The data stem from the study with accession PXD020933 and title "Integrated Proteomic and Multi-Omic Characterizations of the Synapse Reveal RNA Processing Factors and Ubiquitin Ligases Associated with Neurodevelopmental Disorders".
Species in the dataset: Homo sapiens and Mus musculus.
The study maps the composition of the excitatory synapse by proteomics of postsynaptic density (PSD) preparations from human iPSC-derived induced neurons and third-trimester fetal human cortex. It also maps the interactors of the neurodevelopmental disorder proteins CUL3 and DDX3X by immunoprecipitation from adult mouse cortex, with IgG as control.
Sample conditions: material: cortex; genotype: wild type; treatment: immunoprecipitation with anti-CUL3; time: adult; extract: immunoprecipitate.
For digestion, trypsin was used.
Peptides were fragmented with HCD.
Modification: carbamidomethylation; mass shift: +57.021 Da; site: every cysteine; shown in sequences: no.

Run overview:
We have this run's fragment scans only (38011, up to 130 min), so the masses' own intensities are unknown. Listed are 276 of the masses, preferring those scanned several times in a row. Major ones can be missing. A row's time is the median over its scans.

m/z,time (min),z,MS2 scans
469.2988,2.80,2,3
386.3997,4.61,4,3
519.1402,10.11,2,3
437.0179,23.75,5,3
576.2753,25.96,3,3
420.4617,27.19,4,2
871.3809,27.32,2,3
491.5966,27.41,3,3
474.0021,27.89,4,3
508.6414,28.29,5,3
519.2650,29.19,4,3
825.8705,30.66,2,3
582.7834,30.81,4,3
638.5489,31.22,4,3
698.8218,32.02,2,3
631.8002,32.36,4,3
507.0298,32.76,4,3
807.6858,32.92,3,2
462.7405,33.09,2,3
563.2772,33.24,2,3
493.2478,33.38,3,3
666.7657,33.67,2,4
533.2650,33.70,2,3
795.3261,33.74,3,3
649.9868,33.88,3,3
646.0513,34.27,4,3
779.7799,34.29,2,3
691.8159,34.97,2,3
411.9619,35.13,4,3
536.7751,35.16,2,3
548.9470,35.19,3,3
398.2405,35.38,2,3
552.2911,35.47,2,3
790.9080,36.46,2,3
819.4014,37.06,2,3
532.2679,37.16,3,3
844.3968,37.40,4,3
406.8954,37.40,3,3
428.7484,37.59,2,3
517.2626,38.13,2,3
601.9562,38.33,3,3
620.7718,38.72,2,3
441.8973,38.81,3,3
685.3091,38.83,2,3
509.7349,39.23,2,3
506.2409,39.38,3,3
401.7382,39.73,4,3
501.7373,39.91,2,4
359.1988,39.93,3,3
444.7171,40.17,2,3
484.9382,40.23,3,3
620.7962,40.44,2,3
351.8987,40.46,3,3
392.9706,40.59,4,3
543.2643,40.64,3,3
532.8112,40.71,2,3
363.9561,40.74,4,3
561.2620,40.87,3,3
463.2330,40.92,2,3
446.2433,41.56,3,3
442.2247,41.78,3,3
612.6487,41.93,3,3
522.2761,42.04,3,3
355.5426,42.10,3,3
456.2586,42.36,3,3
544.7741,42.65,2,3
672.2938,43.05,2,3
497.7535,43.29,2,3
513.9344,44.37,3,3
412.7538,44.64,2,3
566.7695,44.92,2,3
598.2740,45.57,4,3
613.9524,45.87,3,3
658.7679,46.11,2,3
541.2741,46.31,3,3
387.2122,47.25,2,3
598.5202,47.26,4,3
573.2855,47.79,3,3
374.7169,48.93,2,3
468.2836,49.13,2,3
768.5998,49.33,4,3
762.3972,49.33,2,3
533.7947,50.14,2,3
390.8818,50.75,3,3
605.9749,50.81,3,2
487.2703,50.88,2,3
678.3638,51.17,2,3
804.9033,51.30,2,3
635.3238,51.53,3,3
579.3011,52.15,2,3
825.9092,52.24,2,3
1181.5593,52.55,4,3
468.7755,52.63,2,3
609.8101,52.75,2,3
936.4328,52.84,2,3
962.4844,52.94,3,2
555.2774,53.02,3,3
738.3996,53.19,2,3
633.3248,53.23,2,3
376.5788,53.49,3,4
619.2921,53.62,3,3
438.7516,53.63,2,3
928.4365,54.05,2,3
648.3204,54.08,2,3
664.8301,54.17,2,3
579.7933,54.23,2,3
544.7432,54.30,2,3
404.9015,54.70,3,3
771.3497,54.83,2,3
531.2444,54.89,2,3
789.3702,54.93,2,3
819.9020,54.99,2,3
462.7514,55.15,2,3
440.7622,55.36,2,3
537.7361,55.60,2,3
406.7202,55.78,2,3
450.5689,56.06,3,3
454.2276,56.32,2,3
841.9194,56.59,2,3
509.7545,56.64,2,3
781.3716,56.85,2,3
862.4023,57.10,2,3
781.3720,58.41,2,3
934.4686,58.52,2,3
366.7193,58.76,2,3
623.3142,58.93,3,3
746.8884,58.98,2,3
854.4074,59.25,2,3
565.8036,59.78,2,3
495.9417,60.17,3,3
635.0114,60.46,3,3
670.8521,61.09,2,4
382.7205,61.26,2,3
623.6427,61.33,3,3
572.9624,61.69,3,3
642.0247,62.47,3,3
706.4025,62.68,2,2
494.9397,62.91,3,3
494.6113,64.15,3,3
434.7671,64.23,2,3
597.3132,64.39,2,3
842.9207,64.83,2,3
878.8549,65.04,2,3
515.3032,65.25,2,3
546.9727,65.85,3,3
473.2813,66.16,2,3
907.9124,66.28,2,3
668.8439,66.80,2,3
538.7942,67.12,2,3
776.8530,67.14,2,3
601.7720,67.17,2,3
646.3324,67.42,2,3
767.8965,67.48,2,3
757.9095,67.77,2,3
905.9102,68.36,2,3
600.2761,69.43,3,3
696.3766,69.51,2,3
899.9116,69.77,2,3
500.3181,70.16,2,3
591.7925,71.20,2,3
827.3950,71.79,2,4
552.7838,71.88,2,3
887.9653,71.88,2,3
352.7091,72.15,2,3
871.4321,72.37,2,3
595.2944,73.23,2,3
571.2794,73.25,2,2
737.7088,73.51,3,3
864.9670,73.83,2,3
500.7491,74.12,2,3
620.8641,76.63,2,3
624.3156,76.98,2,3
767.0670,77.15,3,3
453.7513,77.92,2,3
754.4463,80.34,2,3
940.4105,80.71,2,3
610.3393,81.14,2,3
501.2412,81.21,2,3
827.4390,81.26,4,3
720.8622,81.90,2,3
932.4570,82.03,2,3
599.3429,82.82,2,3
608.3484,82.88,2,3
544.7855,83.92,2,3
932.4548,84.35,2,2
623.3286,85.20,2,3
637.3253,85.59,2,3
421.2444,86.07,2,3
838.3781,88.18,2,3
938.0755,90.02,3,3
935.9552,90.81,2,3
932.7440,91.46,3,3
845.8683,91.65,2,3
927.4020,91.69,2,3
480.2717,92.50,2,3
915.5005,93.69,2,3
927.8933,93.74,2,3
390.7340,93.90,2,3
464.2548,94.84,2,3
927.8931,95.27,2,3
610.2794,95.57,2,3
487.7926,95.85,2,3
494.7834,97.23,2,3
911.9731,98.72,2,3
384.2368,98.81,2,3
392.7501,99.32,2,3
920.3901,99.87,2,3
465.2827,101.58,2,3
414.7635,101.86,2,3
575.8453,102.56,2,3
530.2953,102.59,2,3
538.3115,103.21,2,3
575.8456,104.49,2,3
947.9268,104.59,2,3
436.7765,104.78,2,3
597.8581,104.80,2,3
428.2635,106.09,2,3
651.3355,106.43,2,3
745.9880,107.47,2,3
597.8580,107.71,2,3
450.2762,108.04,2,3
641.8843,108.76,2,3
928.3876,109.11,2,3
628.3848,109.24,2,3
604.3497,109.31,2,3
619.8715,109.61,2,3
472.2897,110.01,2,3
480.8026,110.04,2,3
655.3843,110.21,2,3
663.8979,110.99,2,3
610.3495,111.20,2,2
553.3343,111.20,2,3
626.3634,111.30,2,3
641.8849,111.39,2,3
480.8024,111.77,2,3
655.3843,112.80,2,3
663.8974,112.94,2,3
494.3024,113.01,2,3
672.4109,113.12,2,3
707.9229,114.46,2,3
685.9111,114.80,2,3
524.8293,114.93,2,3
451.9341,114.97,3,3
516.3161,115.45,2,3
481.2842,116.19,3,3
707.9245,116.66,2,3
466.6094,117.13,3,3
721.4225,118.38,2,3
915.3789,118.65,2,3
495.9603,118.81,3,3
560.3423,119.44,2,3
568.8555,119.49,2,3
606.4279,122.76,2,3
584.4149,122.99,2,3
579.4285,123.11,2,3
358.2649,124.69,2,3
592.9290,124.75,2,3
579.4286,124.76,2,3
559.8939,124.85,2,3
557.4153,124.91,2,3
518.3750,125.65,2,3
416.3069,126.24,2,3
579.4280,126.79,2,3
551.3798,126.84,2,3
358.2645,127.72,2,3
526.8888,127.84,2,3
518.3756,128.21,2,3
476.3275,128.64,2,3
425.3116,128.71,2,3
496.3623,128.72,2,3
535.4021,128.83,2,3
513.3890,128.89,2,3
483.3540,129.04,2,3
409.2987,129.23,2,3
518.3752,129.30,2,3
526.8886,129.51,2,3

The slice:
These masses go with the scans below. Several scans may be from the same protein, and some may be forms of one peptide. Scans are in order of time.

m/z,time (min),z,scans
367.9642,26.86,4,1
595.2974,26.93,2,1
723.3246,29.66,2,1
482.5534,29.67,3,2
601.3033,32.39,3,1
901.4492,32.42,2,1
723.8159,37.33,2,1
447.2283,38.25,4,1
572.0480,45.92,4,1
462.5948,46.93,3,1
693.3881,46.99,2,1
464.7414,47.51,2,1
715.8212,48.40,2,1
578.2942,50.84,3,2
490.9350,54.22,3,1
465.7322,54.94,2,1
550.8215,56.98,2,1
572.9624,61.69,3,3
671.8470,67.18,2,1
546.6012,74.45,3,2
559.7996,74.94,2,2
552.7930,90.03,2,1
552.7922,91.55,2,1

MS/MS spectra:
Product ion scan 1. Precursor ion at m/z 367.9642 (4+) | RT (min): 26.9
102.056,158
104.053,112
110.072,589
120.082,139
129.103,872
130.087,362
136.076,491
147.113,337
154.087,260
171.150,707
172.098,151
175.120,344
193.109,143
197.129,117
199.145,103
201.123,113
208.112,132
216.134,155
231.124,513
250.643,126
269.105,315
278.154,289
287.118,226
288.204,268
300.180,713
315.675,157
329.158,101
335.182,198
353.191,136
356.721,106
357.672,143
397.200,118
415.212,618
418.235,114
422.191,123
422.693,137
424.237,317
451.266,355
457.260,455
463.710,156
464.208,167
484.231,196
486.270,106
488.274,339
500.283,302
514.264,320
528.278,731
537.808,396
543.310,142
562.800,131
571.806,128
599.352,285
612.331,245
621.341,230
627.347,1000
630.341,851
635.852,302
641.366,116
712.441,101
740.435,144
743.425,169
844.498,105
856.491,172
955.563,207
Call: VVERELISKHMK 99%
Source protein: Cullin-3 (Cul3, Q9JLV5)
Peak labels: 102.056 -> imm(E); 104.053 -> imm(M); 110.072 -> imm(H); 129.103 -> y1-H2O+; 130.087 -> y1-NH3+; 147.113 -> y1+; 171.150 -> a2+; 199.145 -> b2+; 208.112 -> y3++; 278.154 -> y2+; 315.675 -> y5++; 397.200 -> y3-H2O+; 415.212 -> y3+; 424.237 -> y10+++; 457.260 -> y11+++; 514.264 -> internal VERE; 528.278 -> internal EREL; 543.310 -> y4+; 612.331 -> y5-H2O+; 630.341 -> y5+; 635.852 -> y10++; 743.425 -> y6+

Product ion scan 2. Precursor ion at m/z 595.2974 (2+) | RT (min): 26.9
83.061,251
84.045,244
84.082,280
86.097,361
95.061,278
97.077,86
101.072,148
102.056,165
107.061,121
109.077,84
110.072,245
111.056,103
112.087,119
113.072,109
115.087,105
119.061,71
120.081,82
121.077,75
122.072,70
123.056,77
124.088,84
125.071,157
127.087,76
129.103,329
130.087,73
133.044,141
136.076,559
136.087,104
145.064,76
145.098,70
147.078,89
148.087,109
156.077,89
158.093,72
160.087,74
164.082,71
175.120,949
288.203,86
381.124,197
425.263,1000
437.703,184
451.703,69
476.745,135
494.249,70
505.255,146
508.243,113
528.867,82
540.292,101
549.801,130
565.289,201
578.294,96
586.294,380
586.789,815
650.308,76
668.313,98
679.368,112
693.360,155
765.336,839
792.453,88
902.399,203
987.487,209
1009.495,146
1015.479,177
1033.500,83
Call: YGCIRDHLR 90%
Source protein: Cullin-3 (Cul3, Q9JLV5)
Peak labels: 86.097 -> imm(L/I); 110.072 -> imm(H); 112.087 -> imm(R-NH3); 133.044 -> imm(C(cam)); 136.076 -> imm(Y); 158.093 -> y1-NH3+; 175.120 -> y1+; 288.203 -> y2+; 381.124 -> b3+; 425.263 -> y3+; 451.703 -> b7++; 476.745 -> y7-NH3++; 505.255 -> y8-NH3++; 508.243 -> b8++; 540.292 -> y4+; 586.294 -> precursor-H2O++; 586.789 -> precursor-NH3++; 650.308 -> b5+; 679.368 -> y5-NH3+; 765.336 -> b6+; 792.453 -> y6-NH3+; 902.399 -> b7+; 987.487 -> a8+; 1009.495 -> y8-NH3+; 1015.479 -> b8+

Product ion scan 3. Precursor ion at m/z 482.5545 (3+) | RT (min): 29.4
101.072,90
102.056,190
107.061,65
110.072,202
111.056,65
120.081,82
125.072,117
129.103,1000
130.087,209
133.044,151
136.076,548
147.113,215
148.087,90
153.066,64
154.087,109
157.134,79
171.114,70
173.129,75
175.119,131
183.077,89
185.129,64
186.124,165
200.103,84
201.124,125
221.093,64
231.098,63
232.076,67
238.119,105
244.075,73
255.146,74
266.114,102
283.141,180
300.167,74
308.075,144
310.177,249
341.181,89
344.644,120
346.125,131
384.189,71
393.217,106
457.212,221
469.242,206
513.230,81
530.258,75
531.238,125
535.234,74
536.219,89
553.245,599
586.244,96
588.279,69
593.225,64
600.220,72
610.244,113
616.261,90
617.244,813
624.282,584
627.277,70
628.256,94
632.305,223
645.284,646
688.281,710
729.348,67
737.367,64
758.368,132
Call: NGKTEDLACM[Oxidation]YK 99%
Source protein: Cullin-3 (Cul3, Q9JLV5)
Peak labels: 102.056 -> imm(E); 129.103 -> y1-H2O+; 130.087 -> y1-NH3+; 133.044 -> imm(C(cam)); 136.076 -> imm(Y); 147.113 -> y1+; 157.134 -> internal LA-CO; 185.129 -> internal LA; 186.124 -> internal GK; 231.098 -> internal TE; 232.076 -> internal AC; 283.141 -> b3-NH3+; 300.167 -> b3+; 308.075 -> internal CM[Oxidation]; 310.177 -> y2+; 344.644 -> y5++; 346.125 -> internal TED; 384.189 -> b4-NH3+; 393.217 -> y3-CH4SO+; 457.212 -> y3+; 513.230 -> b5-NH3+; 530.258 -> b5+; 553.245 -> y4-CH4SO+; 600.220 -> y4-NH3+; 617.244 -> y4+; 624.282 -> y5-CH4SO+; 627.277 -> b6-H2O+; 628.256 -> b6-NH3+; 645.284 -> b6+; 688.281 -> y5+; 737.367 -> y6-CH4SO+; 758.368 -> b7+

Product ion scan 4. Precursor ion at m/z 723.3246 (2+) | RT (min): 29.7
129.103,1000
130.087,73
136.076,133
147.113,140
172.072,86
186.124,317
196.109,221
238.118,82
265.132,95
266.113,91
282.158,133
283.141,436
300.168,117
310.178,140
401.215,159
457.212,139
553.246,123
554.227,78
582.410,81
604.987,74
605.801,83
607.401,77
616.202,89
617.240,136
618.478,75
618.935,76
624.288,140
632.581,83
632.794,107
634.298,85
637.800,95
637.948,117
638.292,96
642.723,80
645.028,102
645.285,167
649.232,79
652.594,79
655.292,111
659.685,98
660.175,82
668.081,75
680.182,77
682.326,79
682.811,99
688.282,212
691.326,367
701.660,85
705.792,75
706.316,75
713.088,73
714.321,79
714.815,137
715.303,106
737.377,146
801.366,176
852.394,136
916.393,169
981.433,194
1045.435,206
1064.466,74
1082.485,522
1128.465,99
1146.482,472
The same neutral mass as scan 3, in a different charge state and at about the same time. Recurring here: scan 3's b3+, b6+, y1+, y2+, y3+, y4+ and y5+.
Call: NGKTEDLACM[Oxidation]YK 99%
Source protein: Cullin-3 (Cul3, Q9JLV5)
Peak labels: 129.103 -> y1-H2O+; 130.087 -> y1-NH3+; 136.076 -> imm(Y); 147.113 -> y1+; 172.072 -> b2+; 282.158 -> b3-H2O+; 283.141 -> b3-NH3+; 300.168 -> b3+; 310.178 -> y2+; 401.215 -> b4+; 457.212 -> y3+; 553.246 -> y4-CH4SO+; 617.240 -> y4+; 645.285 -> b6+; 688.282 -> y5+; 691.326 -> precursor-CH4SO++; 714.321 -> precursor-H2O++; 714.815 -> precursor-NH3++; 801.366 -> y6+; 852.394 -> y7-CH4SO+; 916.393 -> y7+; 981.433 -> y8-CH4SO+; 1045.435 -> y8+; 1082.485 -> y9-CH4SO+; 1128.465 -> y9-H2O+; 1146.482 -> y9+

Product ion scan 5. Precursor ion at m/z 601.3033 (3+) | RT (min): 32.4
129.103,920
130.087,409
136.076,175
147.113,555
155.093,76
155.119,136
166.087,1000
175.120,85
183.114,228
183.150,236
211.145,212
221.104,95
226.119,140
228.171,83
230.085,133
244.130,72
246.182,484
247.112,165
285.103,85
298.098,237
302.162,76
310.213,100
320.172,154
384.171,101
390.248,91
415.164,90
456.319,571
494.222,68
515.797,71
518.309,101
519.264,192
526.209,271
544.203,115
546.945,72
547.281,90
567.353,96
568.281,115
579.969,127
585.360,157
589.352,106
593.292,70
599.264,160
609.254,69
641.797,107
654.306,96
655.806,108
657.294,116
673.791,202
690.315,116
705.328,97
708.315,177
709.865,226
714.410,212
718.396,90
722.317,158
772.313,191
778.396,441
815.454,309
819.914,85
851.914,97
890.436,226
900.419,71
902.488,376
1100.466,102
Call: VM[Oxidation]HCLDKSTEEPIVK 99%
Source protein: Cullin-3 (Cul3, Q9JLV5)
Peak labels: 129.103 -> y1-H2O+; 130.087 -> y1-NH3+; 147.113 -> y1+; 183.114 -> b2-CH4SO+; 183.150 -> internal PI-CO; 211.145 -> internal PI; 228.171 -> y2-H2O+; 244.130 -> internal DK; 246.182 -> y2+; 247.112 -> b2+; 285.103 -> internal M[Oxidation]H; 298.098 -> internal HC; 310.213 -> internal PIV; 320.172 -> b3-CH4SO+; 384.171 -> b3+; 456.319 -> y4+; 494.222 -> b8++; 515.797 -> y9++; 519.264 -> y13+++; 526.209 -> internal HCLD; 544.203 -> b4+; 567.353 -> y5-H2O+; 568.281 -> y14+++; 579.969 -> precursor-CH4SO+++; 585.360 -> y5+; 593.292 -> b5-CH4SO+; 657.294 -> b5+; 673.791 -> b11++; 708.315 -> b6-CH4SO+; 709.865 -> y12++; 714.410 -> y6+; 722.317 -> b12++; 772.313 -> b6+; 778.396 -> y13++; 815.454 -> y7+; 819.914 -> y14-CH4SO++; 851.914 -> y14++; 900.419 -> b7+; 902.488 -> y8+

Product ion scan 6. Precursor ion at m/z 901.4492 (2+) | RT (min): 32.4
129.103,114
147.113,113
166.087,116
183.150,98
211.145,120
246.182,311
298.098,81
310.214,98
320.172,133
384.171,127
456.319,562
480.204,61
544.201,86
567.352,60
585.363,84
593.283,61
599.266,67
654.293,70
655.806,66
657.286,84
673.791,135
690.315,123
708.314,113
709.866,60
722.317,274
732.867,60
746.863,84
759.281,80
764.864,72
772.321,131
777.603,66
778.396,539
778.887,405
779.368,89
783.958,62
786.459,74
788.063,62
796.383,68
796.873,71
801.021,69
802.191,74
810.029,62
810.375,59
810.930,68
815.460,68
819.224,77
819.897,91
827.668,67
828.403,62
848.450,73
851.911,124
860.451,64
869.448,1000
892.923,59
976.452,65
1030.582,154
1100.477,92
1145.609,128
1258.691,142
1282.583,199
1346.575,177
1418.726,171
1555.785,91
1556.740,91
The same neutral mass as scan 5, at another charge and at about the same time. Recurring here: that scan's y1+, y2+, y4+, y5+, y7+, y12++, y13++ and y14++.
Call: VM[Oxidation]HCLDKSTEEPIVK 99%
Source protein: Cullin-3 (Cul3, Q9JLV5)
Peak labels: 129.103 -> y1-H2O+; 147.113 -> y1+; 183.150 -> internal PI-CO; 211.145 -> internal PI; 246.182 -> y2+; 298.098 -> internal HC; 310.214 -> internal PIV; 320.172 -> b3-CH4SO+; 384.171 -> b3+; 456.319 -> y4+; 480.204 -> b4-CH4SO+; 544.201 -> b4+; 567.352 -> y5-H2O+; 585.363 -> y5+; 657.286 -> b5+; 673.791 -> b11++; 708.314 -> b6-CH4SO+; 709.866 -> y12++; 722.317 -> b12++; 772.321 -> b6+; 778.396 -> y13++; 815.460 -> y7+; 828.403 -> b14++; 851.911 -> y14++; 869.448 -> precursor-CH4SO++; 1030.582 -> y9+; 1145.609 -> y10+; 1258.691 -> y11+; 1282.583 -> b11-CH4SO+; 1346.575 -> b11+; 1418.726 -> y12+; 1555.785 -> y13+

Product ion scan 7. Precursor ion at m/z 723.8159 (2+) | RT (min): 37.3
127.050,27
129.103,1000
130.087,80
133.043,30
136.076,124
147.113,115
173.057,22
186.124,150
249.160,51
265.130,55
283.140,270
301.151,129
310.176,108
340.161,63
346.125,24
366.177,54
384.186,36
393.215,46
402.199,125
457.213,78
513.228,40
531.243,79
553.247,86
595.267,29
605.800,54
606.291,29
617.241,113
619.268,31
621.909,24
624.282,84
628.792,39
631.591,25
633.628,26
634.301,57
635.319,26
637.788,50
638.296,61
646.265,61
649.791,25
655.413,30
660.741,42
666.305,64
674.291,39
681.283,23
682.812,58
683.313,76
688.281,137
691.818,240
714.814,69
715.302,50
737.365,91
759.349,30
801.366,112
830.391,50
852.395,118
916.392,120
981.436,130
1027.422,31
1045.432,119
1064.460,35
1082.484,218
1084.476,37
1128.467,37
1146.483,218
Against scan 3, the neutral mass is about 0.98 Da heavier. Recurring here: scan 3's y1+, y2+, y3+, y4+ and y5+. Shifted by that mass: scan 3's b3+ to 301.151, b5+ to 531.243, b6+ to 646.265, b7+ to 759.349.
Call: N[Deamidated]GKTEDLACM[Oxidation]YK 99%
Source protein: Cullin-3 (Cul3, Q9JLV5)
Peak labels: 129.103 -> y1-H2O+; 130.087 -> y1-NH3+; 133.043 -> imm(C(cam)); 136.076 -> imm(Y); 147.113 -> y1+; 173.057 -> b2+; 186.124 -> internal GK; 283.140 -> b3-H2O+; 301.151 -> b3+; 310.176 -> y2+; 346.125 -> internal TED; 384.186 -> b4-H2O+; 393.215 -> y3-CH4SO+; 402.199 -> b4+; 457.213 -> y3+; 513.228 -> b5-H2O+; 531.243 -> b5+; 553.247 -> y4-CH4SO+; 617.241 -> y4+; 624.282 -> y5-CH4SO+; 628.792 -> y10-H2O++; 634.301 -> y11-CH4SO++; 637.788 -> y10++; 646.265 -> b6+; 666.305 -> y11++; 688.281 -> y5+; 691.818 -> precursor-CH4SO++; 714.814 -> precursor-H2O++; 715.302 -> precursor-NH3++; 737.365 -> y6-CH4SO+; 759.349 -> b7+; 801.366 -> y6+; 830.391 -> b8+; 852.395 -> y7-CH4SO+; 916.392 -> y7+; 981.436 -> y8-CH4SO+; 1027.422 -> y8-H2O+; 1045.432 -> y8+; 1082.484 -> y9-CH4SO+; 1128.467 -> y9-H2O+; 1146.483 -> y9+

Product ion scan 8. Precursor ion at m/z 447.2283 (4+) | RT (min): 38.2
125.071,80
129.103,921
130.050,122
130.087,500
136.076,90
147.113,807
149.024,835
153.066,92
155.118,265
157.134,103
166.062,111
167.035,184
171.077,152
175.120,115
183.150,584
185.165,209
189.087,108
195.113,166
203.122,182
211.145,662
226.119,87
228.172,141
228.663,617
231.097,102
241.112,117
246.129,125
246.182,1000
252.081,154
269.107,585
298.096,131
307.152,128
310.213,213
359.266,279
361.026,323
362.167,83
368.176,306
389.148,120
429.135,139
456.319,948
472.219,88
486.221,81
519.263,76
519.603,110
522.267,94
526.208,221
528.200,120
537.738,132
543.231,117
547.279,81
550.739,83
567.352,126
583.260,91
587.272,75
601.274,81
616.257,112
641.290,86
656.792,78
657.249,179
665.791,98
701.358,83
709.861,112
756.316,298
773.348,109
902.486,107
Compared with scan 6, this peptide measures about 16.00 Da lighter. The peaks in common include that scan's y1+, y2+, y4+ and y12++. Moved by the same mass, divided by the ion's charge: scan 6's b3+ to 368.176, b4+ to 528.200, b5+ to 641.290, b6+ to 756.316, b11++ to 665.791.
Call: VMHCLDKSTEEPIVK 99%
Source protein: Cullin-3 (Cul3, Q9JLV5)
Peak labels: 129.103 -> y1-H2O+; 130.087 -> y1-NH3+; 147.113 -> y1+; 171.077 -> internal ST-H2O; 183.150 -> internal PI-CO; 189.087 -> internal ST; 203.122 -> a2+; 211.145 -> internal PI; 228.172 -> y2-H2O+; 228.663 -> y4++; 231.097 -> internal TE; 241.112 -> internal MH-CO; 246.182 -> y2+; 269.107 -> internal MH; 298.096 -> internal HC; 310.213 -> internal PIV; 359.266 -> y3+; 368.176 -> b3+; 389.148 -> internal CLD; 429.135 -> internal MHC; 456.319 -> y4+; 486.221 -> b8++; 519.263 -> y13+++; 526.208 -> internal HCLD; 528.200 -> b4+; 567.352 -> y5-H2O+; 601.274 -> b10++; 641.290 -> b5+; 656.792 -> b11-H2O++; 665.791 -> b11++; 701.358 -> y12-NH3++; 709.861 -> y12++; 756.316 -> b6+; 902.486 -> y8+

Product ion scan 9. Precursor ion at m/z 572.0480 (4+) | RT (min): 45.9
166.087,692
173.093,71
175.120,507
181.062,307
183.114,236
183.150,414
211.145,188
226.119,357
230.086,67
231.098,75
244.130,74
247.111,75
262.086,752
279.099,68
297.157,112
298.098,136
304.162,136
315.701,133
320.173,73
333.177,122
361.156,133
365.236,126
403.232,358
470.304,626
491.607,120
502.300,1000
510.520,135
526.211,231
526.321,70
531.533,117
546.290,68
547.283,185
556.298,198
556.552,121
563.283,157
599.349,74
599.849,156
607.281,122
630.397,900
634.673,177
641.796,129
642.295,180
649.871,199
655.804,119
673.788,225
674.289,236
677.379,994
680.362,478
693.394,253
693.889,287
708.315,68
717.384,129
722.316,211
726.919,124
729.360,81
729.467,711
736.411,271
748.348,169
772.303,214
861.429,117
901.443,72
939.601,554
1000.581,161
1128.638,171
Relative to scan 5, this peptide measures about 483.27 Da heavier. Recurring here: scan 5's b2+, b6+, b11++ and b12++. Moved by the same mass, divided by the ion's charge: scan 5's y1+ to 630.397 (y5+ here), y2+ to 729.467 (y6+ here), y4+ to 939.601 (y8+ here), y13+++ to 680.362 (y17+++ here), y14+++ to 729.360 (y18+++ here).
Call: VM[Oxidation]HCLDKSTEEPIVKVVER 99%
Source protein: Cullin-3 (Cul3, Q9JLV5)
Peak labels: 175.120 -> y1+; 183.114 -> b2-CH4SO+; 183.150 -> internal PI-CO; 211.145 -> internal PI; 231.098 -> internal TE; 244.130 -> internal DK; 247.111 -> b2+; 298.098 -> internal HC; 304.162 -> y2+; 315.701 -> y5++; 320.173 -> b3-CH4SO+; 365.236 -> y6++; 403.232 -> y3+; 470.304 -> y8++; 502.300 -> y4+; 510.520 -> y17++++; 526.211 -> internal HCLD; 526.321 -> y9-NH3++; 547.283 -> y18++++; 599.349 -> y10++; 630.397 -> y5+; 634.673 -> y16+++; 649.871 -> y11++; 673.788 -> b11++; 674.289 -> b11++ isotope; 680.362 -> y17+++; 693.394 -> y12++; 708.315 -> b6-CH4SO+; 722.316 -> b12++; 729.360 -> y18+++; 729.467 -> y6+; 772.303 -> b6+; 939.601 -> y8+

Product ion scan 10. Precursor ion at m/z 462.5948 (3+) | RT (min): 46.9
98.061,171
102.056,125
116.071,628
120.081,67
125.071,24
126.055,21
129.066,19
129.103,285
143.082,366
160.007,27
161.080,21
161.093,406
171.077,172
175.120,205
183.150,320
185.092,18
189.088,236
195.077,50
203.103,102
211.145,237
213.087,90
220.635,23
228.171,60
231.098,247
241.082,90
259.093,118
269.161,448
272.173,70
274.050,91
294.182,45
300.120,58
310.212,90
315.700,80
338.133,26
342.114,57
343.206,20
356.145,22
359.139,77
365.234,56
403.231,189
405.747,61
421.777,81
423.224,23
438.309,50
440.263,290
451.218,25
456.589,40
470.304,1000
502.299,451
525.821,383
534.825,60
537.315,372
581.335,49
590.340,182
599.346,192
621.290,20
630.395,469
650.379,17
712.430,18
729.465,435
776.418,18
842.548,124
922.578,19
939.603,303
Against scan 9, this peptide measures about 899.40 Da lighter. The peaks in common include that scan's y4+, y5+, y5++, y6+, y6++, y8+, y8++ and y10++.
Call: STEEPIVKVVER 99%
Source protein: Cullin-3 (Cul3, Q9JLV5)
Peak labels: 102.056 -> imm(E); 161.093 -> a2+; 171.077 -> b2-H2O+; 175.120 -> y1+; 183.150 -> internal PI-CO; 189.088 -> b2+; 203.103 -> internal TE-CO; 211.145 -> internal PI; 213.087 -> internal TE-H2O; 228.171 -> internal VK; 231.098 -> internal TE; 241.082 -> internal EE-H2O; 259.093 -> internal EE; 300.120 -> b3-H2O+; 310.212 -> internal PIV; 315.700 -> y5++; 338.133 -> internal EEP-H2O; 356.145 -> internal EEP; 365.234 -> y6++; 403.231 -> y3+; 421.777 -> y7++; 438.309 -> internal PIVK; 456.589 -> precursor-H2O+++; 470.304 -> y8++; 502.299 -> y4+; 525.821 -> y9-H2O++; 534.825 -> y9++; 590.340 -> y10-H2O++; 599.346 -> y10++; 630.395 -> y5+; 729.465 -> y6+; 842.548 -> y7+; 922.578 -> y8-NH3+; 939.603 -> y8+

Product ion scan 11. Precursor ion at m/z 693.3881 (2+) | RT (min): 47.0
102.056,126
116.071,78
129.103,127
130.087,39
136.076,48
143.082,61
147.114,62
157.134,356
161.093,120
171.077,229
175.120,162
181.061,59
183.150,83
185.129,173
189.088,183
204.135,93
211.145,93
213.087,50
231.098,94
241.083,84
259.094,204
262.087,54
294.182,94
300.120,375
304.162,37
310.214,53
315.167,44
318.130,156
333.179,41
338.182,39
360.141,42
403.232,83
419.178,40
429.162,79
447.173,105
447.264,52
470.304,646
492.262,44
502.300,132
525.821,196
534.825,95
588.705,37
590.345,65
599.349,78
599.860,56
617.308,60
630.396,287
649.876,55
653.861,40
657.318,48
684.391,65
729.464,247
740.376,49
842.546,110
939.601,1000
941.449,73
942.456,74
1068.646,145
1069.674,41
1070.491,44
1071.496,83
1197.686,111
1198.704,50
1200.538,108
The same neutral mass as scan 10, at another charge and at about the same time. The peaks in common include that scan's y4+, y5+, y6+, y7+, y8+, y8++, y9++ and y10++.
Call: STEEPIVKVVER 99%
Source protein: Cullin-3 (Cul3, Q9JLV5)
Peak labels: 102.056 -> imm(E); 161.093 -> a2+; 171.077 -> b2-H2O+; 175.120 -> y1+; 183.150 -> internal PI-CO; 189.088 -> b2+; 211.145 -> internal PI; 213.087 -> internal TE-H2O; 231.098 -> internal TE; 241.083 -> internal EE-H2O; 259.094 -> internal EE; 300.120 -> b3-H2O+; 304.162 -> y2+; 310.214 -> internal PIV; 318.130 -> b3+; 360.141 -> internal TEE; 403.232 -> y3+; 419.178 -> a4+; 429.162 -> b4-H2O+; 447.173 -> b4+; 470.304 -> y8++; 502.300 -> y4+; 525.821 -> y9-H2O++; 534.825 -> y9++; 590.345 -> y10-H2O++; 599.349 -> y10++; 630.396 -> y5+; 649.876 -> y11++; 657.318 -> b6+; 729.464 -> y6+; 842.546 -> y7+; 939.601 -> y8+; 1068.646 -> y9+; 1197.686 -> y10+

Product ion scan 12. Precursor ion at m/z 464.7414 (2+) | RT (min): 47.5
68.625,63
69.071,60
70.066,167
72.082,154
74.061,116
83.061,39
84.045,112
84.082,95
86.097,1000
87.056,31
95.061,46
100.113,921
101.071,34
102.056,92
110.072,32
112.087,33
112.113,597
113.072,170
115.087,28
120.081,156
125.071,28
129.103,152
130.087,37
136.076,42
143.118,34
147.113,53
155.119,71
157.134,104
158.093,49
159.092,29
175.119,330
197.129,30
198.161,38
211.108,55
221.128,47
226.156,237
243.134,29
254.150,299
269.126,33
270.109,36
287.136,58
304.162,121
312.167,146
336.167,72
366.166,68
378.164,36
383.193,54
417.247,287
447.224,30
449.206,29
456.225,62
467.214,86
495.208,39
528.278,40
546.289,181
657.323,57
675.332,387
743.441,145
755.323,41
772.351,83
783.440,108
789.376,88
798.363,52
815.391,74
Call: [Delta:H(2)C(2)]-INEEIER 85%
Source protein: Cullin-3 (Cul3, Q9JLV5) (or a close relative)
Peak labels: 84.045 -> imm(E-H2O); 86.097 -> imm(L/I); 87.056 -> imm(N); 102.056 -> imm(E); 112.087 -> imm(R-NH3); 112.113 -> a1+; 158.093 -> y1-NH3+; 175.119 -> y1+; 226.156 -> a2+; 243.134 -> internal EI; 254.150 -> b2+; 287.136 -> y2-NH3+; 304.162 -> y2+; 366.166 -> b3-NH3+; 383.193 -> b3+; 417.247 -> y3+; 456.225 -> precursor-NH3++; 495.208 -> b4-NH3+; 528.278 -> y4-H2O+; 546.289 -> y4+; 657.323 -> y5-H2O+; 675.332 -> y5+; 772.351 -> y6-NH3+; 789.376 -> y6+

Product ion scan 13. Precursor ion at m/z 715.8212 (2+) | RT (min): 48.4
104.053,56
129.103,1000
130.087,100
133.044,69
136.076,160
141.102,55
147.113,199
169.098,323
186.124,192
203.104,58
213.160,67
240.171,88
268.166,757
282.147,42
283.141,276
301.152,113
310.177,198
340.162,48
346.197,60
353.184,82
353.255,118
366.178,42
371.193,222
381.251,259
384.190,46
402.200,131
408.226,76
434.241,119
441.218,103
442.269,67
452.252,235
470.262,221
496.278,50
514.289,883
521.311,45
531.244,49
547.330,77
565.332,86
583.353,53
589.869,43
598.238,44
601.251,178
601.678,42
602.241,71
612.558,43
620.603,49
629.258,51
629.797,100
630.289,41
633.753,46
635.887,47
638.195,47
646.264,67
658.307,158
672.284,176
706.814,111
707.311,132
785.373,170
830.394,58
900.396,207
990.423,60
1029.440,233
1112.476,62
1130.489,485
Compared with scan 7, this peptide measures about 15.99 Da lighter. Recurring here: that scan's b3+, b4+, b5+, b6+, b8+, y1+ and y2+. Shifted by that mass: that scan's y3+ to 441.218, y4+ to 601.251, y5+ to 672.284, y6+ to 785.373, y7+ to 900.396.
Call: N[Deamidated]GKTEDLACMYK 99%
Source protein: Cullin-3 (Cul3, Q9JLV5)
Peak labels: 104.053 -> imm(M); 129.103 -> y1-H2O+; 130.087 -> y1-NH3+; 133.044 -> imm(C(cam)); 136.076 -> imm(Y); 147.113 -> y1+; 283.141 -> b3-H2O+; 301.152 -> b3+; 310.177 -> y2+; 384.190 -> b4-H2O+; 402.200 -> b4+; 441.218 -> y3+; 531.244 -> b5+; 601.251 -> y4+; 629.797 -> y10++; 646.264 -> b6+; 658.307 -> y11++; 672.284 -> y5+; 706.814 -> precursor-H2O++; 707.311 -> precursor-NH3++; 785.373 -> y6+; 830.394 -> b8+; 900.396 -> y7+; 990.423 -> b9+; 1029.440 -> y8+; 1112.476 -> y9-H2O+; 1130.489 -> y9+

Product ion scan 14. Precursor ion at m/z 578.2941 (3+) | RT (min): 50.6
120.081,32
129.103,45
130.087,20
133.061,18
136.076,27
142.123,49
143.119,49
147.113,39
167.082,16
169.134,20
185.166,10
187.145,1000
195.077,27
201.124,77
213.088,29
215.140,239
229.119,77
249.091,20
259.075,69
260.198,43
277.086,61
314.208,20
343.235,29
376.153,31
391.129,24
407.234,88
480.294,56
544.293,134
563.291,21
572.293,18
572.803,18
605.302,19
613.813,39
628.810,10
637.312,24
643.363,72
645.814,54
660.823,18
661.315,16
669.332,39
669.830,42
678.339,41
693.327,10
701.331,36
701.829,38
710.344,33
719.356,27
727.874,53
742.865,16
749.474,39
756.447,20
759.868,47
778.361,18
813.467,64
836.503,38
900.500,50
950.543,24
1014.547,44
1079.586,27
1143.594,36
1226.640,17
Call: TIVEM[Oxidation]ENSGLVHM[Oxidation]LK 99%
Source protein: Cullin-3 (Cul3, Q9JLV5)
Peak labels: 129.103 -> y1-H2O+; 130.087 -> y1-NH3+; 147.113 -> y1+; 187.145 -> a2+; 201.124 -> internal VE-CO; 215.140 -> b2+; 229.119 -> internal VE; 249.091 -> internal EM[Oxidation]-CO; 259.075 -> internal EM[Oxidation]-H2O; 260.198 -> y2+; 277.086 -> internal EM[Oxidation]; 314.208 -> b3+; 343.235 -> y3-CH4SO+; 376.153 -> internal VEM[Oxidation]; 391.129 -> internal M[Oxidation]EN; 407.234 -> y3+; 480.294 -> y4-CH4SO+; 544.293 -> y4+; 563.291 -> y10-H2O++; 572.293 -> y10++; 613.813 -> y11-CH4SO++; 643.363 -> y5+; 645.814 -> y11++; 678.339 -> y12-CH4SO++; 701.829 -> y12-NH3++; 710.344 -> y12++; 727.874 -> y13-CH4SO++; 749.474 -> y7-CH4SO+; 756.447 -> y6+; 759.868 -> y13++; 813.467 -> y7+; 836.503 -> y8-CH4SO+; 900.500 -> y8+; 950.543 -> y9-CH4SO+; 1014.547 -> y9+; 1079.586 -> y10-CH4SO+; 1143.594 -> y10+

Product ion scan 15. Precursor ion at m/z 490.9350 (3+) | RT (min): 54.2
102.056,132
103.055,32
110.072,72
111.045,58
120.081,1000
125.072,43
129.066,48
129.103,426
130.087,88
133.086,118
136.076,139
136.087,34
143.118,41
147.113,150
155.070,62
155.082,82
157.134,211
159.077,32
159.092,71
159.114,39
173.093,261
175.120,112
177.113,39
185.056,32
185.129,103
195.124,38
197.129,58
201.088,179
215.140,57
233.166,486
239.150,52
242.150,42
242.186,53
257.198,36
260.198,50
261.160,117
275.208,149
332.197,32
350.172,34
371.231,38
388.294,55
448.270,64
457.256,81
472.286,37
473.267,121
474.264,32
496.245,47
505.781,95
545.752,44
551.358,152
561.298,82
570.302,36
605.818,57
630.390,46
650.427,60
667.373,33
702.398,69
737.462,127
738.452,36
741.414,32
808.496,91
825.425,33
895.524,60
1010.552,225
Call: FLAEN[Deamidated]SASVYIKK 99%
Source protein: Cullin-3 (Cul3, Q9JLV5)
Peak labels: 102.056 -> imm(E); 120.081 -> imm(F); 129.103 -> y1-H2O+; 130.087 -> y1-NH3+; 136.076 -> imm(Y); 147.113 -> y1+; 157.134 -> internal LA-CO; 159.077 -> internal SA; 173.093 -> internal AE-CO; 185.129 -> internal LA; 201.088 -> internal AE; 233.166 -> a2+; 242.186 -> internal IK; 257.198 -> y2-H2O+; 261.160 -> b2+; 275.208 -> y2+; 332.197 -> b3+; 350.172 -> internal SVY; 388.294 -> y3+; 448.270 -> y8++; 505.781 -> y9++; 551.358 -> y4+; 561.298 -> y10-H2O++; 570.302 -> y10++; 605.818 -> y11++; 650.427 -> y5+; 737.462 -> y6+; 808.496 -> y7+; 895.524 -> y8+; 1010.552 -> y9+

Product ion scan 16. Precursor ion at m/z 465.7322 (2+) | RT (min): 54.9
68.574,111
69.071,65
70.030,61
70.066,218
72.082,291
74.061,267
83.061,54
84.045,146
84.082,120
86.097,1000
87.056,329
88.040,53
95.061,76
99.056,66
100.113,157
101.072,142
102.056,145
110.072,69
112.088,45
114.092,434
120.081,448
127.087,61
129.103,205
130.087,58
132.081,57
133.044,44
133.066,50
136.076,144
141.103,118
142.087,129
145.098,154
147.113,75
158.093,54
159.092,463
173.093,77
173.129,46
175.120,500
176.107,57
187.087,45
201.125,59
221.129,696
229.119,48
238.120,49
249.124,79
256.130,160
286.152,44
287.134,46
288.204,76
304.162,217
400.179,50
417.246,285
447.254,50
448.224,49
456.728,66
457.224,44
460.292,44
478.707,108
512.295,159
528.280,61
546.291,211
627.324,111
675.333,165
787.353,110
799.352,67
Relative to scan 12, the neutral mass is about 1.98 Da heavier. Shared peaks include scan 12's y1+, y2+, y3+, y4+ and y5+. Shifted by that mass: scan 12's b2+ to 256.130.
Call: [Formyl]-INEEIER 90%
Source protein: Cullin-3 (Cul3, Q9JLV5) (or a close relative)
Peak labels: 84.045 -> imm(E-H2O); 86.097 -> imm(L/I); 87.056 -> imm(N); 102.056 -> imm(E); 112.088 -> imm(R-NH3); 114.092 -> a1+; 142.087 -> b1+; 158.093 -> y1-NH3+; 175.120 -> y1+; 238.120 -> b2-H2O+; 256.130 -> b2+; 286.152 -> y2-H2O+; 287.134 -> y2-NH3+; 304.162 -> y2+; 417.246 -> y3+; 456.728 -> precursor-H2O++; 528.280 -> y4-H2O+; 546.291 -> y4+; 675.333 -> y5+

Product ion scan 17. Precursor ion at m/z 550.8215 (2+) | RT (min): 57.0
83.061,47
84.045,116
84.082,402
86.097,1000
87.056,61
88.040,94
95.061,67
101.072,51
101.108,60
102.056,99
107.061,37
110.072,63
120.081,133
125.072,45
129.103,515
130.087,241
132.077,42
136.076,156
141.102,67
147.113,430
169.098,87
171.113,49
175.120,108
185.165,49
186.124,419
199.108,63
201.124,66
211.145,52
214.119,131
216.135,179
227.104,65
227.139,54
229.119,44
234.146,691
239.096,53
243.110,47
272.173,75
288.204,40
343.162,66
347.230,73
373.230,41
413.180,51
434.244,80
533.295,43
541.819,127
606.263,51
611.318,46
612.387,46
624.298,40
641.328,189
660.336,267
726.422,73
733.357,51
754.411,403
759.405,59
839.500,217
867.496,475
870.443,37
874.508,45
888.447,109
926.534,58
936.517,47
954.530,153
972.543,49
Call: [Formyl]-VVERELISK 85%
Source protein: Cullin-3 (Cul3, Q9JLV5)
Peak labels: 84.045 -> imm(E-H2O); 84.082 -> imm(K-NH3); 86.097 -> imm(L/I); 101.108 -> imm(K); 102.056 -> imm(E); 129.103 -> y1-H2O+; 130.087 -> y1-NH3+; 147.113 -> y1+; 201.124 -> internal IS; 216.135 -> y2-H2O+; 227.139 -> b2+; 229.119 -> internal VE; 234.146 -> y2+; 347.230 -> y3+; 373.230 -> y6++; 541.819 -> precursor-H2O++; 624.298 -> b5-NH3+; 641.328 -> b5+; 726.422 -> a6+; 754.411 -> b6+; 839.500 -> a7+; 867.496 -> b7+; 874.508 -> y7+; 926.534 -> a8+; 936.517 -> b8-H2O+; 954.530 -> b8+

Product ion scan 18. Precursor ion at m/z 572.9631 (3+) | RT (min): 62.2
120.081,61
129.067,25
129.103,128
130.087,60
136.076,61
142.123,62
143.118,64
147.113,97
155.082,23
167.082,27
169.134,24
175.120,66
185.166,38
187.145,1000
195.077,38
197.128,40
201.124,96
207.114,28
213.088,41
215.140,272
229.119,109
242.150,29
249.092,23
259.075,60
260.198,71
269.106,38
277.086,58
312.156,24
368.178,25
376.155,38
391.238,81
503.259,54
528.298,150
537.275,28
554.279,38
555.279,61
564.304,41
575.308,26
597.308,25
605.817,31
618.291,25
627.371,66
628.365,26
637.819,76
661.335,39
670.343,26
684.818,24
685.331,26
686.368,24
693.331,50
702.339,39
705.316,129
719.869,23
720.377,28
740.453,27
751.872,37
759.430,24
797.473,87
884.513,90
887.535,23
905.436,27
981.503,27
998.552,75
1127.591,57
Relative to scan 14, this peptide measures about 15.99 Da lighter. Shared peaks include that scan's b2+, y1+ and y2+. Moved by the same mass: that scan's y3+ to 391.238, y4+ to 528.298, y5+ to 627.371, y6+ to 740.453, y7+ to 797.473.
Call: TIVEM[Oxidation]ENSGLVHMLK 99%
Source protein: Cullin-3 (Cul3, Q9JLV5)
Peak labels: 129.103 -> y1-H2O+; 130.087 -> y1-NH3+; 147.113 -> y1+; 187.145 -> a2+; 197.128 -> b2-H2O+; 201.124 -> internal VE-CO; 215.140 -> b2+; 229.119 -> internal VE; 249.092 -> internal EM[Oxidation]-CO; 259.075 -> internal EM[Oxidation]-H2O; 260.198 -> y2+; 269.106 -> internal HM; 277.086 -> internal EM[Oxidation]; 368.178 -> internal VHM; 376.155 -> internal VEM[Oxidation]; 391.238 -> y3+; 528.298 -> y4+; 564.304 -> y10++; 605.817 -> y11-CH4SO++; 627.371 -> y5+; 637.819 -> y11++; 670.343 -> y12-CH4SO++; 693.331 -> y12-H2O++; 702.339 -> y12++; 719.869 -> y13-CH4SO++; 720.377 -> y13-CH4SO++ isotope; 740.453 -> y6+; 751.872 -> y13++; 797.473 -> y7+; 884.513 -> y8+; 998.552 -> y9+; 1127.591 -> y10+

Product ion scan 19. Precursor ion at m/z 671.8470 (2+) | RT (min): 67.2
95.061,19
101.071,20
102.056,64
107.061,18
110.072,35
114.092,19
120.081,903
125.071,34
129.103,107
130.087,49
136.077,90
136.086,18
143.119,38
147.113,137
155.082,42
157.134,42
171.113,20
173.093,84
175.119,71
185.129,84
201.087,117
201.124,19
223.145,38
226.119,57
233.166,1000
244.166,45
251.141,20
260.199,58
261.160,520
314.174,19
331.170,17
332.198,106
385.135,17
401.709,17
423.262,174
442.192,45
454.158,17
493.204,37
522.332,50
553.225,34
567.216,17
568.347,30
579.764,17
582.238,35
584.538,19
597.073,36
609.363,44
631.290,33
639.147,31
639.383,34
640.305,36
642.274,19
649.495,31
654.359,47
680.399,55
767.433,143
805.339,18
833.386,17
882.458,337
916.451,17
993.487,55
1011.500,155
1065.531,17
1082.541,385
Compared with scan 15, this peptide measures about 128.10 Da lighter. Recurring here: that scan's b2+, b3+ and y1+. Shifted by that mass: scan 15's y4+ to 423.262 (y3+ here), y5+ to 522.332 (y4+ here), y6+ to 609.363 (y5+ here), y7+ to 680.399 (y6+ here), y8+ to 767.433 (y7+ here).
Call: FLAEN[Deamidated]SASVYIK 99%
Source protein: Cullin-3 (Cul3, Q9JLV5)
Peak labels: 102.056 -> imm(E); 120.081 -> imm(F); 129.103 -> y1-H2O+; 130.087 -> y1-NH3+; 136.077 -> imm(Y); 147.113 -> y1+; 157.134 -> internal LA-CO; 173.093 -> internal AE-CO; 185.129 -> internal LA; 201.087 -> internal AE; 233.166 -> a2+; 260.199 -> y2+; 261.160 -> b2+; 314.174 -> internal LAE; 332.198 -> b3+; 423.262 -> y3+; 522.332 -> y4+; 609.363 -> y5+; 680.399 -> y6+; 767.433 -> y7+; 882.458 -> y8+; 993.487 -> y9-H2O+; 1011.500 -> y9+; 1082.541 -> y10+

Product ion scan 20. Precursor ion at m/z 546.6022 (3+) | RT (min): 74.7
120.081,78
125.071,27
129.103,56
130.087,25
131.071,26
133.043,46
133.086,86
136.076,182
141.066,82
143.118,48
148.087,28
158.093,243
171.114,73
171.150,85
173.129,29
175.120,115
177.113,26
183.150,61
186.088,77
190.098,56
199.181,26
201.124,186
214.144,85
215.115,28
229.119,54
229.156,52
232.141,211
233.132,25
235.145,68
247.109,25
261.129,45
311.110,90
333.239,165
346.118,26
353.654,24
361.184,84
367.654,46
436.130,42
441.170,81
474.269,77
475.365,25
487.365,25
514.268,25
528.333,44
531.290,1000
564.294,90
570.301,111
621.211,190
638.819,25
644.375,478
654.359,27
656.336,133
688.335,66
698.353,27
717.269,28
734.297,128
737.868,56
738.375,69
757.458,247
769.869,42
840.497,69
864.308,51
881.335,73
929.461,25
Call: NACQM[Oxidation]LM[Oxidation]ILGLEGR 99%
Source protein: Cullin-3 (Cul3, Q9JLV5)
Peak labels: 133.043 -> imm(C(cam)); 143.118 -> internal LG-CO; 158.093 -> a2+; 171.114 -> internal LG; 175.120 -> y1+; 186.088 -> b2+; 215.115 -> y2-NH3+; 232.141 -> y2+; 233.132 -> internal M[Oxidation]L-CO; 261.129 -> internal M[Oxidation]L; 346.118 -> b3+; 361.184 -> y3+; 436.130 -> internal CQM[Oxidation]; 474.269 -> y4+; 514.268 -> y5-NH3+; 531.290 -> y5+; 621.211 -> b5+; 644.375 -> y6+; 717.269 -> b6-NH3+; 734.297 -> b6+; 757.458 -> y7+; 840.497 -> y8-CH4SO+; 864.308 -> b7-NH3+; 881.335 -> b7+

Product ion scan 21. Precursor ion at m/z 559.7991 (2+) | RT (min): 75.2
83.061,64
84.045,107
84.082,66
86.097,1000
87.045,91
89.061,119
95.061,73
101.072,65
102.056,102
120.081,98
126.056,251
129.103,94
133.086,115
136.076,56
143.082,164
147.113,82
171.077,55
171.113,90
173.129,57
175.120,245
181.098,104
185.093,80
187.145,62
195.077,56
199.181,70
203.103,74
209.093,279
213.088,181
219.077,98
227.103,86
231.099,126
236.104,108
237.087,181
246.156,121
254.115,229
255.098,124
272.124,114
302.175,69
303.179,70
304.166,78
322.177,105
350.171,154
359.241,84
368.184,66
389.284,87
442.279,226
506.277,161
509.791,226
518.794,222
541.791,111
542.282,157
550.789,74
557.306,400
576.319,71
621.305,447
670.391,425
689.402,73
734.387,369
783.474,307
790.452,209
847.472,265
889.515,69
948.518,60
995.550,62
Call: [Acetyl]-QTLLDM[Oxidation]IAR 85%
Source protein: Cullin-3 (Cul3, Q9JLV5)
Peak labels: 84.045 -> imm(Q-NH3); 86.097 -> imm(L/I); 101.072 -> imm(Q); 143.082 -> a1+; 171.077 -> b1+; 175.120 -> y1+; 246.156 -> y2+; 254.115 -> b2-H2O+; 255.098 -> b2-NH3+; 272.124 -> b2+; 359.241 -> y3+; 368.184 -> b3-NH3+; 442.279 -> y4-CH4SO+; 506.277 -> y4+; 550.789 -> precursor-H2O++; 557.306 -> y5-CH4SO+; 621.305 -> y5+; 670.391 -> y6-CH4SO+; 734.387 -> y6+; 783.474 -> y7-CH4SO+; 847.472 -> y7+; 948.518 -> y8+

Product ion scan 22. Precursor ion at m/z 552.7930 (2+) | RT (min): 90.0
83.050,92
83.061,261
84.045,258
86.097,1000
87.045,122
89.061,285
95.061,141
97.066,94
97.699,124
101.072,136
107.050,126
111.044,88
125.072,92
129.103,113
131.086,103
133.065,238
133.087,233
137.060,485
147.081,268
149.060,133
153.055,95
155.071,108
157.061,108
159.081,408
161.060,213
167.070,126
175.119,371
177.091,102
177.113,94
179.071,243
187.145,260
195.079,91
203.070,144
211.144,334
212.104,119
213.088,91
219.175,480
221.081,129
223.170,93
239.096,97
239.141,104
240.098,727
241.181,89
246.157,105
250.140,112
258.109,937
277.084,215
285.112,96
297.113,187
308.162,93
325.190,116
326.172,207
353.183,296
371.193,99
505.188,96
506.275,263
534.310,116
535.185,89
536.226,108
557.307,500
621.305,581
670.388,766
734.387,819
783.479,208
Against scan 21, the neutral mass is about 14.01 Da lighter. Recurring here: that scan's y1+, y2+, y4+, y5+ and y6+. Moved by the same mass: scan 21's b1+ to 157.061, b2+ to 258.109.
Call: [Formyl]-QTLLDM[Oxidation]IAR 90%
Source protein: Cullin-3 (Cul3, Q9JLV5)
Peak labels: 84.045 -> imm(Q-NH3); 86.097 -> imm(L/I); 101.072 -> imm(Q); 157.061 -> b1+; 175.119 -> y1+; 240.098 -> b2-H2O+; 246.157 -> y2+; 258.109 -> b2+; 353.183 -> b3-H2O+; 371.193 -> b3+; 506.275 -> y4+; 557.307 -> y5-CH4SO+; 621.305 -> y5+; 670.388 -> y6-CH4SO+; 734.387 -> y6+; 783.479 -> y7-CH4SO+

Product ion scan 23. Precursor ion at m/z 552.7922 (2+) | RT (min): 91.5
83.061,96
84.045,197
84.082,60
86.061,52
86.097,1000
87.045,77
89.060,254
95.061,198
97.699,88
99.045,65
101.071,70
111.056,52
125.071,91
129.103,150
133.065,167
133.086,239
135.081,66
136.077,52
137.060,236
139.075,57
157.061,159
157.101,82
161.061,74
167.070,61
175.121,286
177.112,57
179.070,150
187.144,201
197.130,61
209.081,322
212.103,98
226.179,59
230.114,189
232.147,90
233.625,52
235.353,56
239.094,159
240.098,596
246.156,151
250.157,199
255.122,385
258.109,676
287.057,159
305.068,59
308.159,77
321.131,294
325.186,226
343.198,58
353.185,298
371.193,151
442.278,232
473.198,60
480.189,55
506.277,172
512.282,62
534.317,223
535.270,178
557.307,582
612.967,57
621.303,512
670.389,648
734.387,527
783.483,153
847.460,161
Same precursor as scan 22, but 2 min later. Recurring here: that scan's b1+, b2+, b3+, y1+, y2+, y4+, y5+ and y6+.
Call: [Formyl]-QTLLDM[Oxidation]IAR 90%
Source protein: Cullin-3 (Cul3, Q9JLV5)
Peak labels: 84.045 -> imm(Q-NH3); 86.097 -> imm(L/I); 101.071 -> imm(Q); 157.061 -> b1+; 175.121 -> y1+; 230.114 -> a2+; 240.098 -> b2-H2O+; 246.156 -> y2+; 258.109 -> b2+; 343.198 -> a3+; 353.185 -> b3-H2O+; 371.193 -> b3+; 442.278 -> y4-CH4SO+; 506.277 -> y4+; 557.307 -> y5-CH4SO+; 621.303 -> y5+; 670.389 -> y6-CH4SO+; 734.387 -> y6+; 847.460 -> y7+

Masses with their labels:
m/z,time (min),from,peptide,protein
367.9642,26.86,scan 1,VVERELISKHMK,Cul3
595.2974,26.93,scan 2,YGCIRDHLR,Cul3
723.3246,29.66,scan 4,NGKTEDLACM[Oxidation]YK,Cul3
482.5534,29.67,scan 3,NGKTEDLACM[Oxidation]YK,Cul3
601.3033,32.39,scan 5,VM[Oxidation]HCLDKSTEEPIVK,Cul3
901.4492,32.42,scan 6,VM[Oxidation]HCLDKSTEEPIVK,Cul3
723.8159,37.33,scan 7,N[Deamidated]GKTEDLACM[Oxidation]YK,Cul3
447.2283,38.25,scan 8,VMHCLDKSTEEPIVK,Cul3
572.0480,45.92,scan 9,VM[Oxidation]HCLDKSTEEPIVKVVER,Cul3
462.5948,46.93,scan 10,STEEPIVKVVER,Cul3
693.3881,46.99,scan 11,STEEPIVKVVER,Cul3
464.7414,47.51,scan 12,[Delta:H(2)C(2)]-INEEIER,Cul3 (or a close relative)
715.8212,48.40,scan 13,N[Deamidated]GKTEDLACMYK,Cul3
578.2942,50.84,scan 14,TIVEM[Oxidation]ENSGLVHM[Oxidation]LK,Cul3
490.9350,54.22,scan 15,FLAEN[Deamidated]SASVYIKK,Cul3
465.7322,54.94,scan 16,[Formyl]-INEEIER,Cul3 (or a close relative)
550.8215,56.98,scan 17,[Formyl]-VVERELISK,Cul3
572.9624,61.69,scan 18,TIVEM[Oxidation]ENSGLVHMLK,Cul3
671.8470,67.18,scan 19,FLAEN[Deamidated]SASVYIK,Cul3
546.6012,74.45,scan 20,NACQM[Oxidation]LM[Oxidation]ILGLEGR,Cul3
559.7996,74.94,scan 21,[Acetyl]-QTLLDM[Oxidation]IAR,Cul3
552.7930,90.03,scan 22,[Formyl]-QTLLDM[Oxidation]IAR,Cul3
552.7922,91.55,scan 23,[Formyl]-QTLLDM[Oxidation]IAR,Cul3

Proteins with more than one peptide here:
- Scans 1, 2, 3, 4, 5, 6, 7, 8, 9, 10, 11, 12, 13, 14, 15, 16, 17, 18, 19, 20, 21, 22 and 23: 13 peptides of Cullin-3 (Cul3, Q9JLV5). These scans cover residues 154-171, 185-198, 224-236 and 241-301 of its 768 residues. 1 of the peptides could also come from a close relative.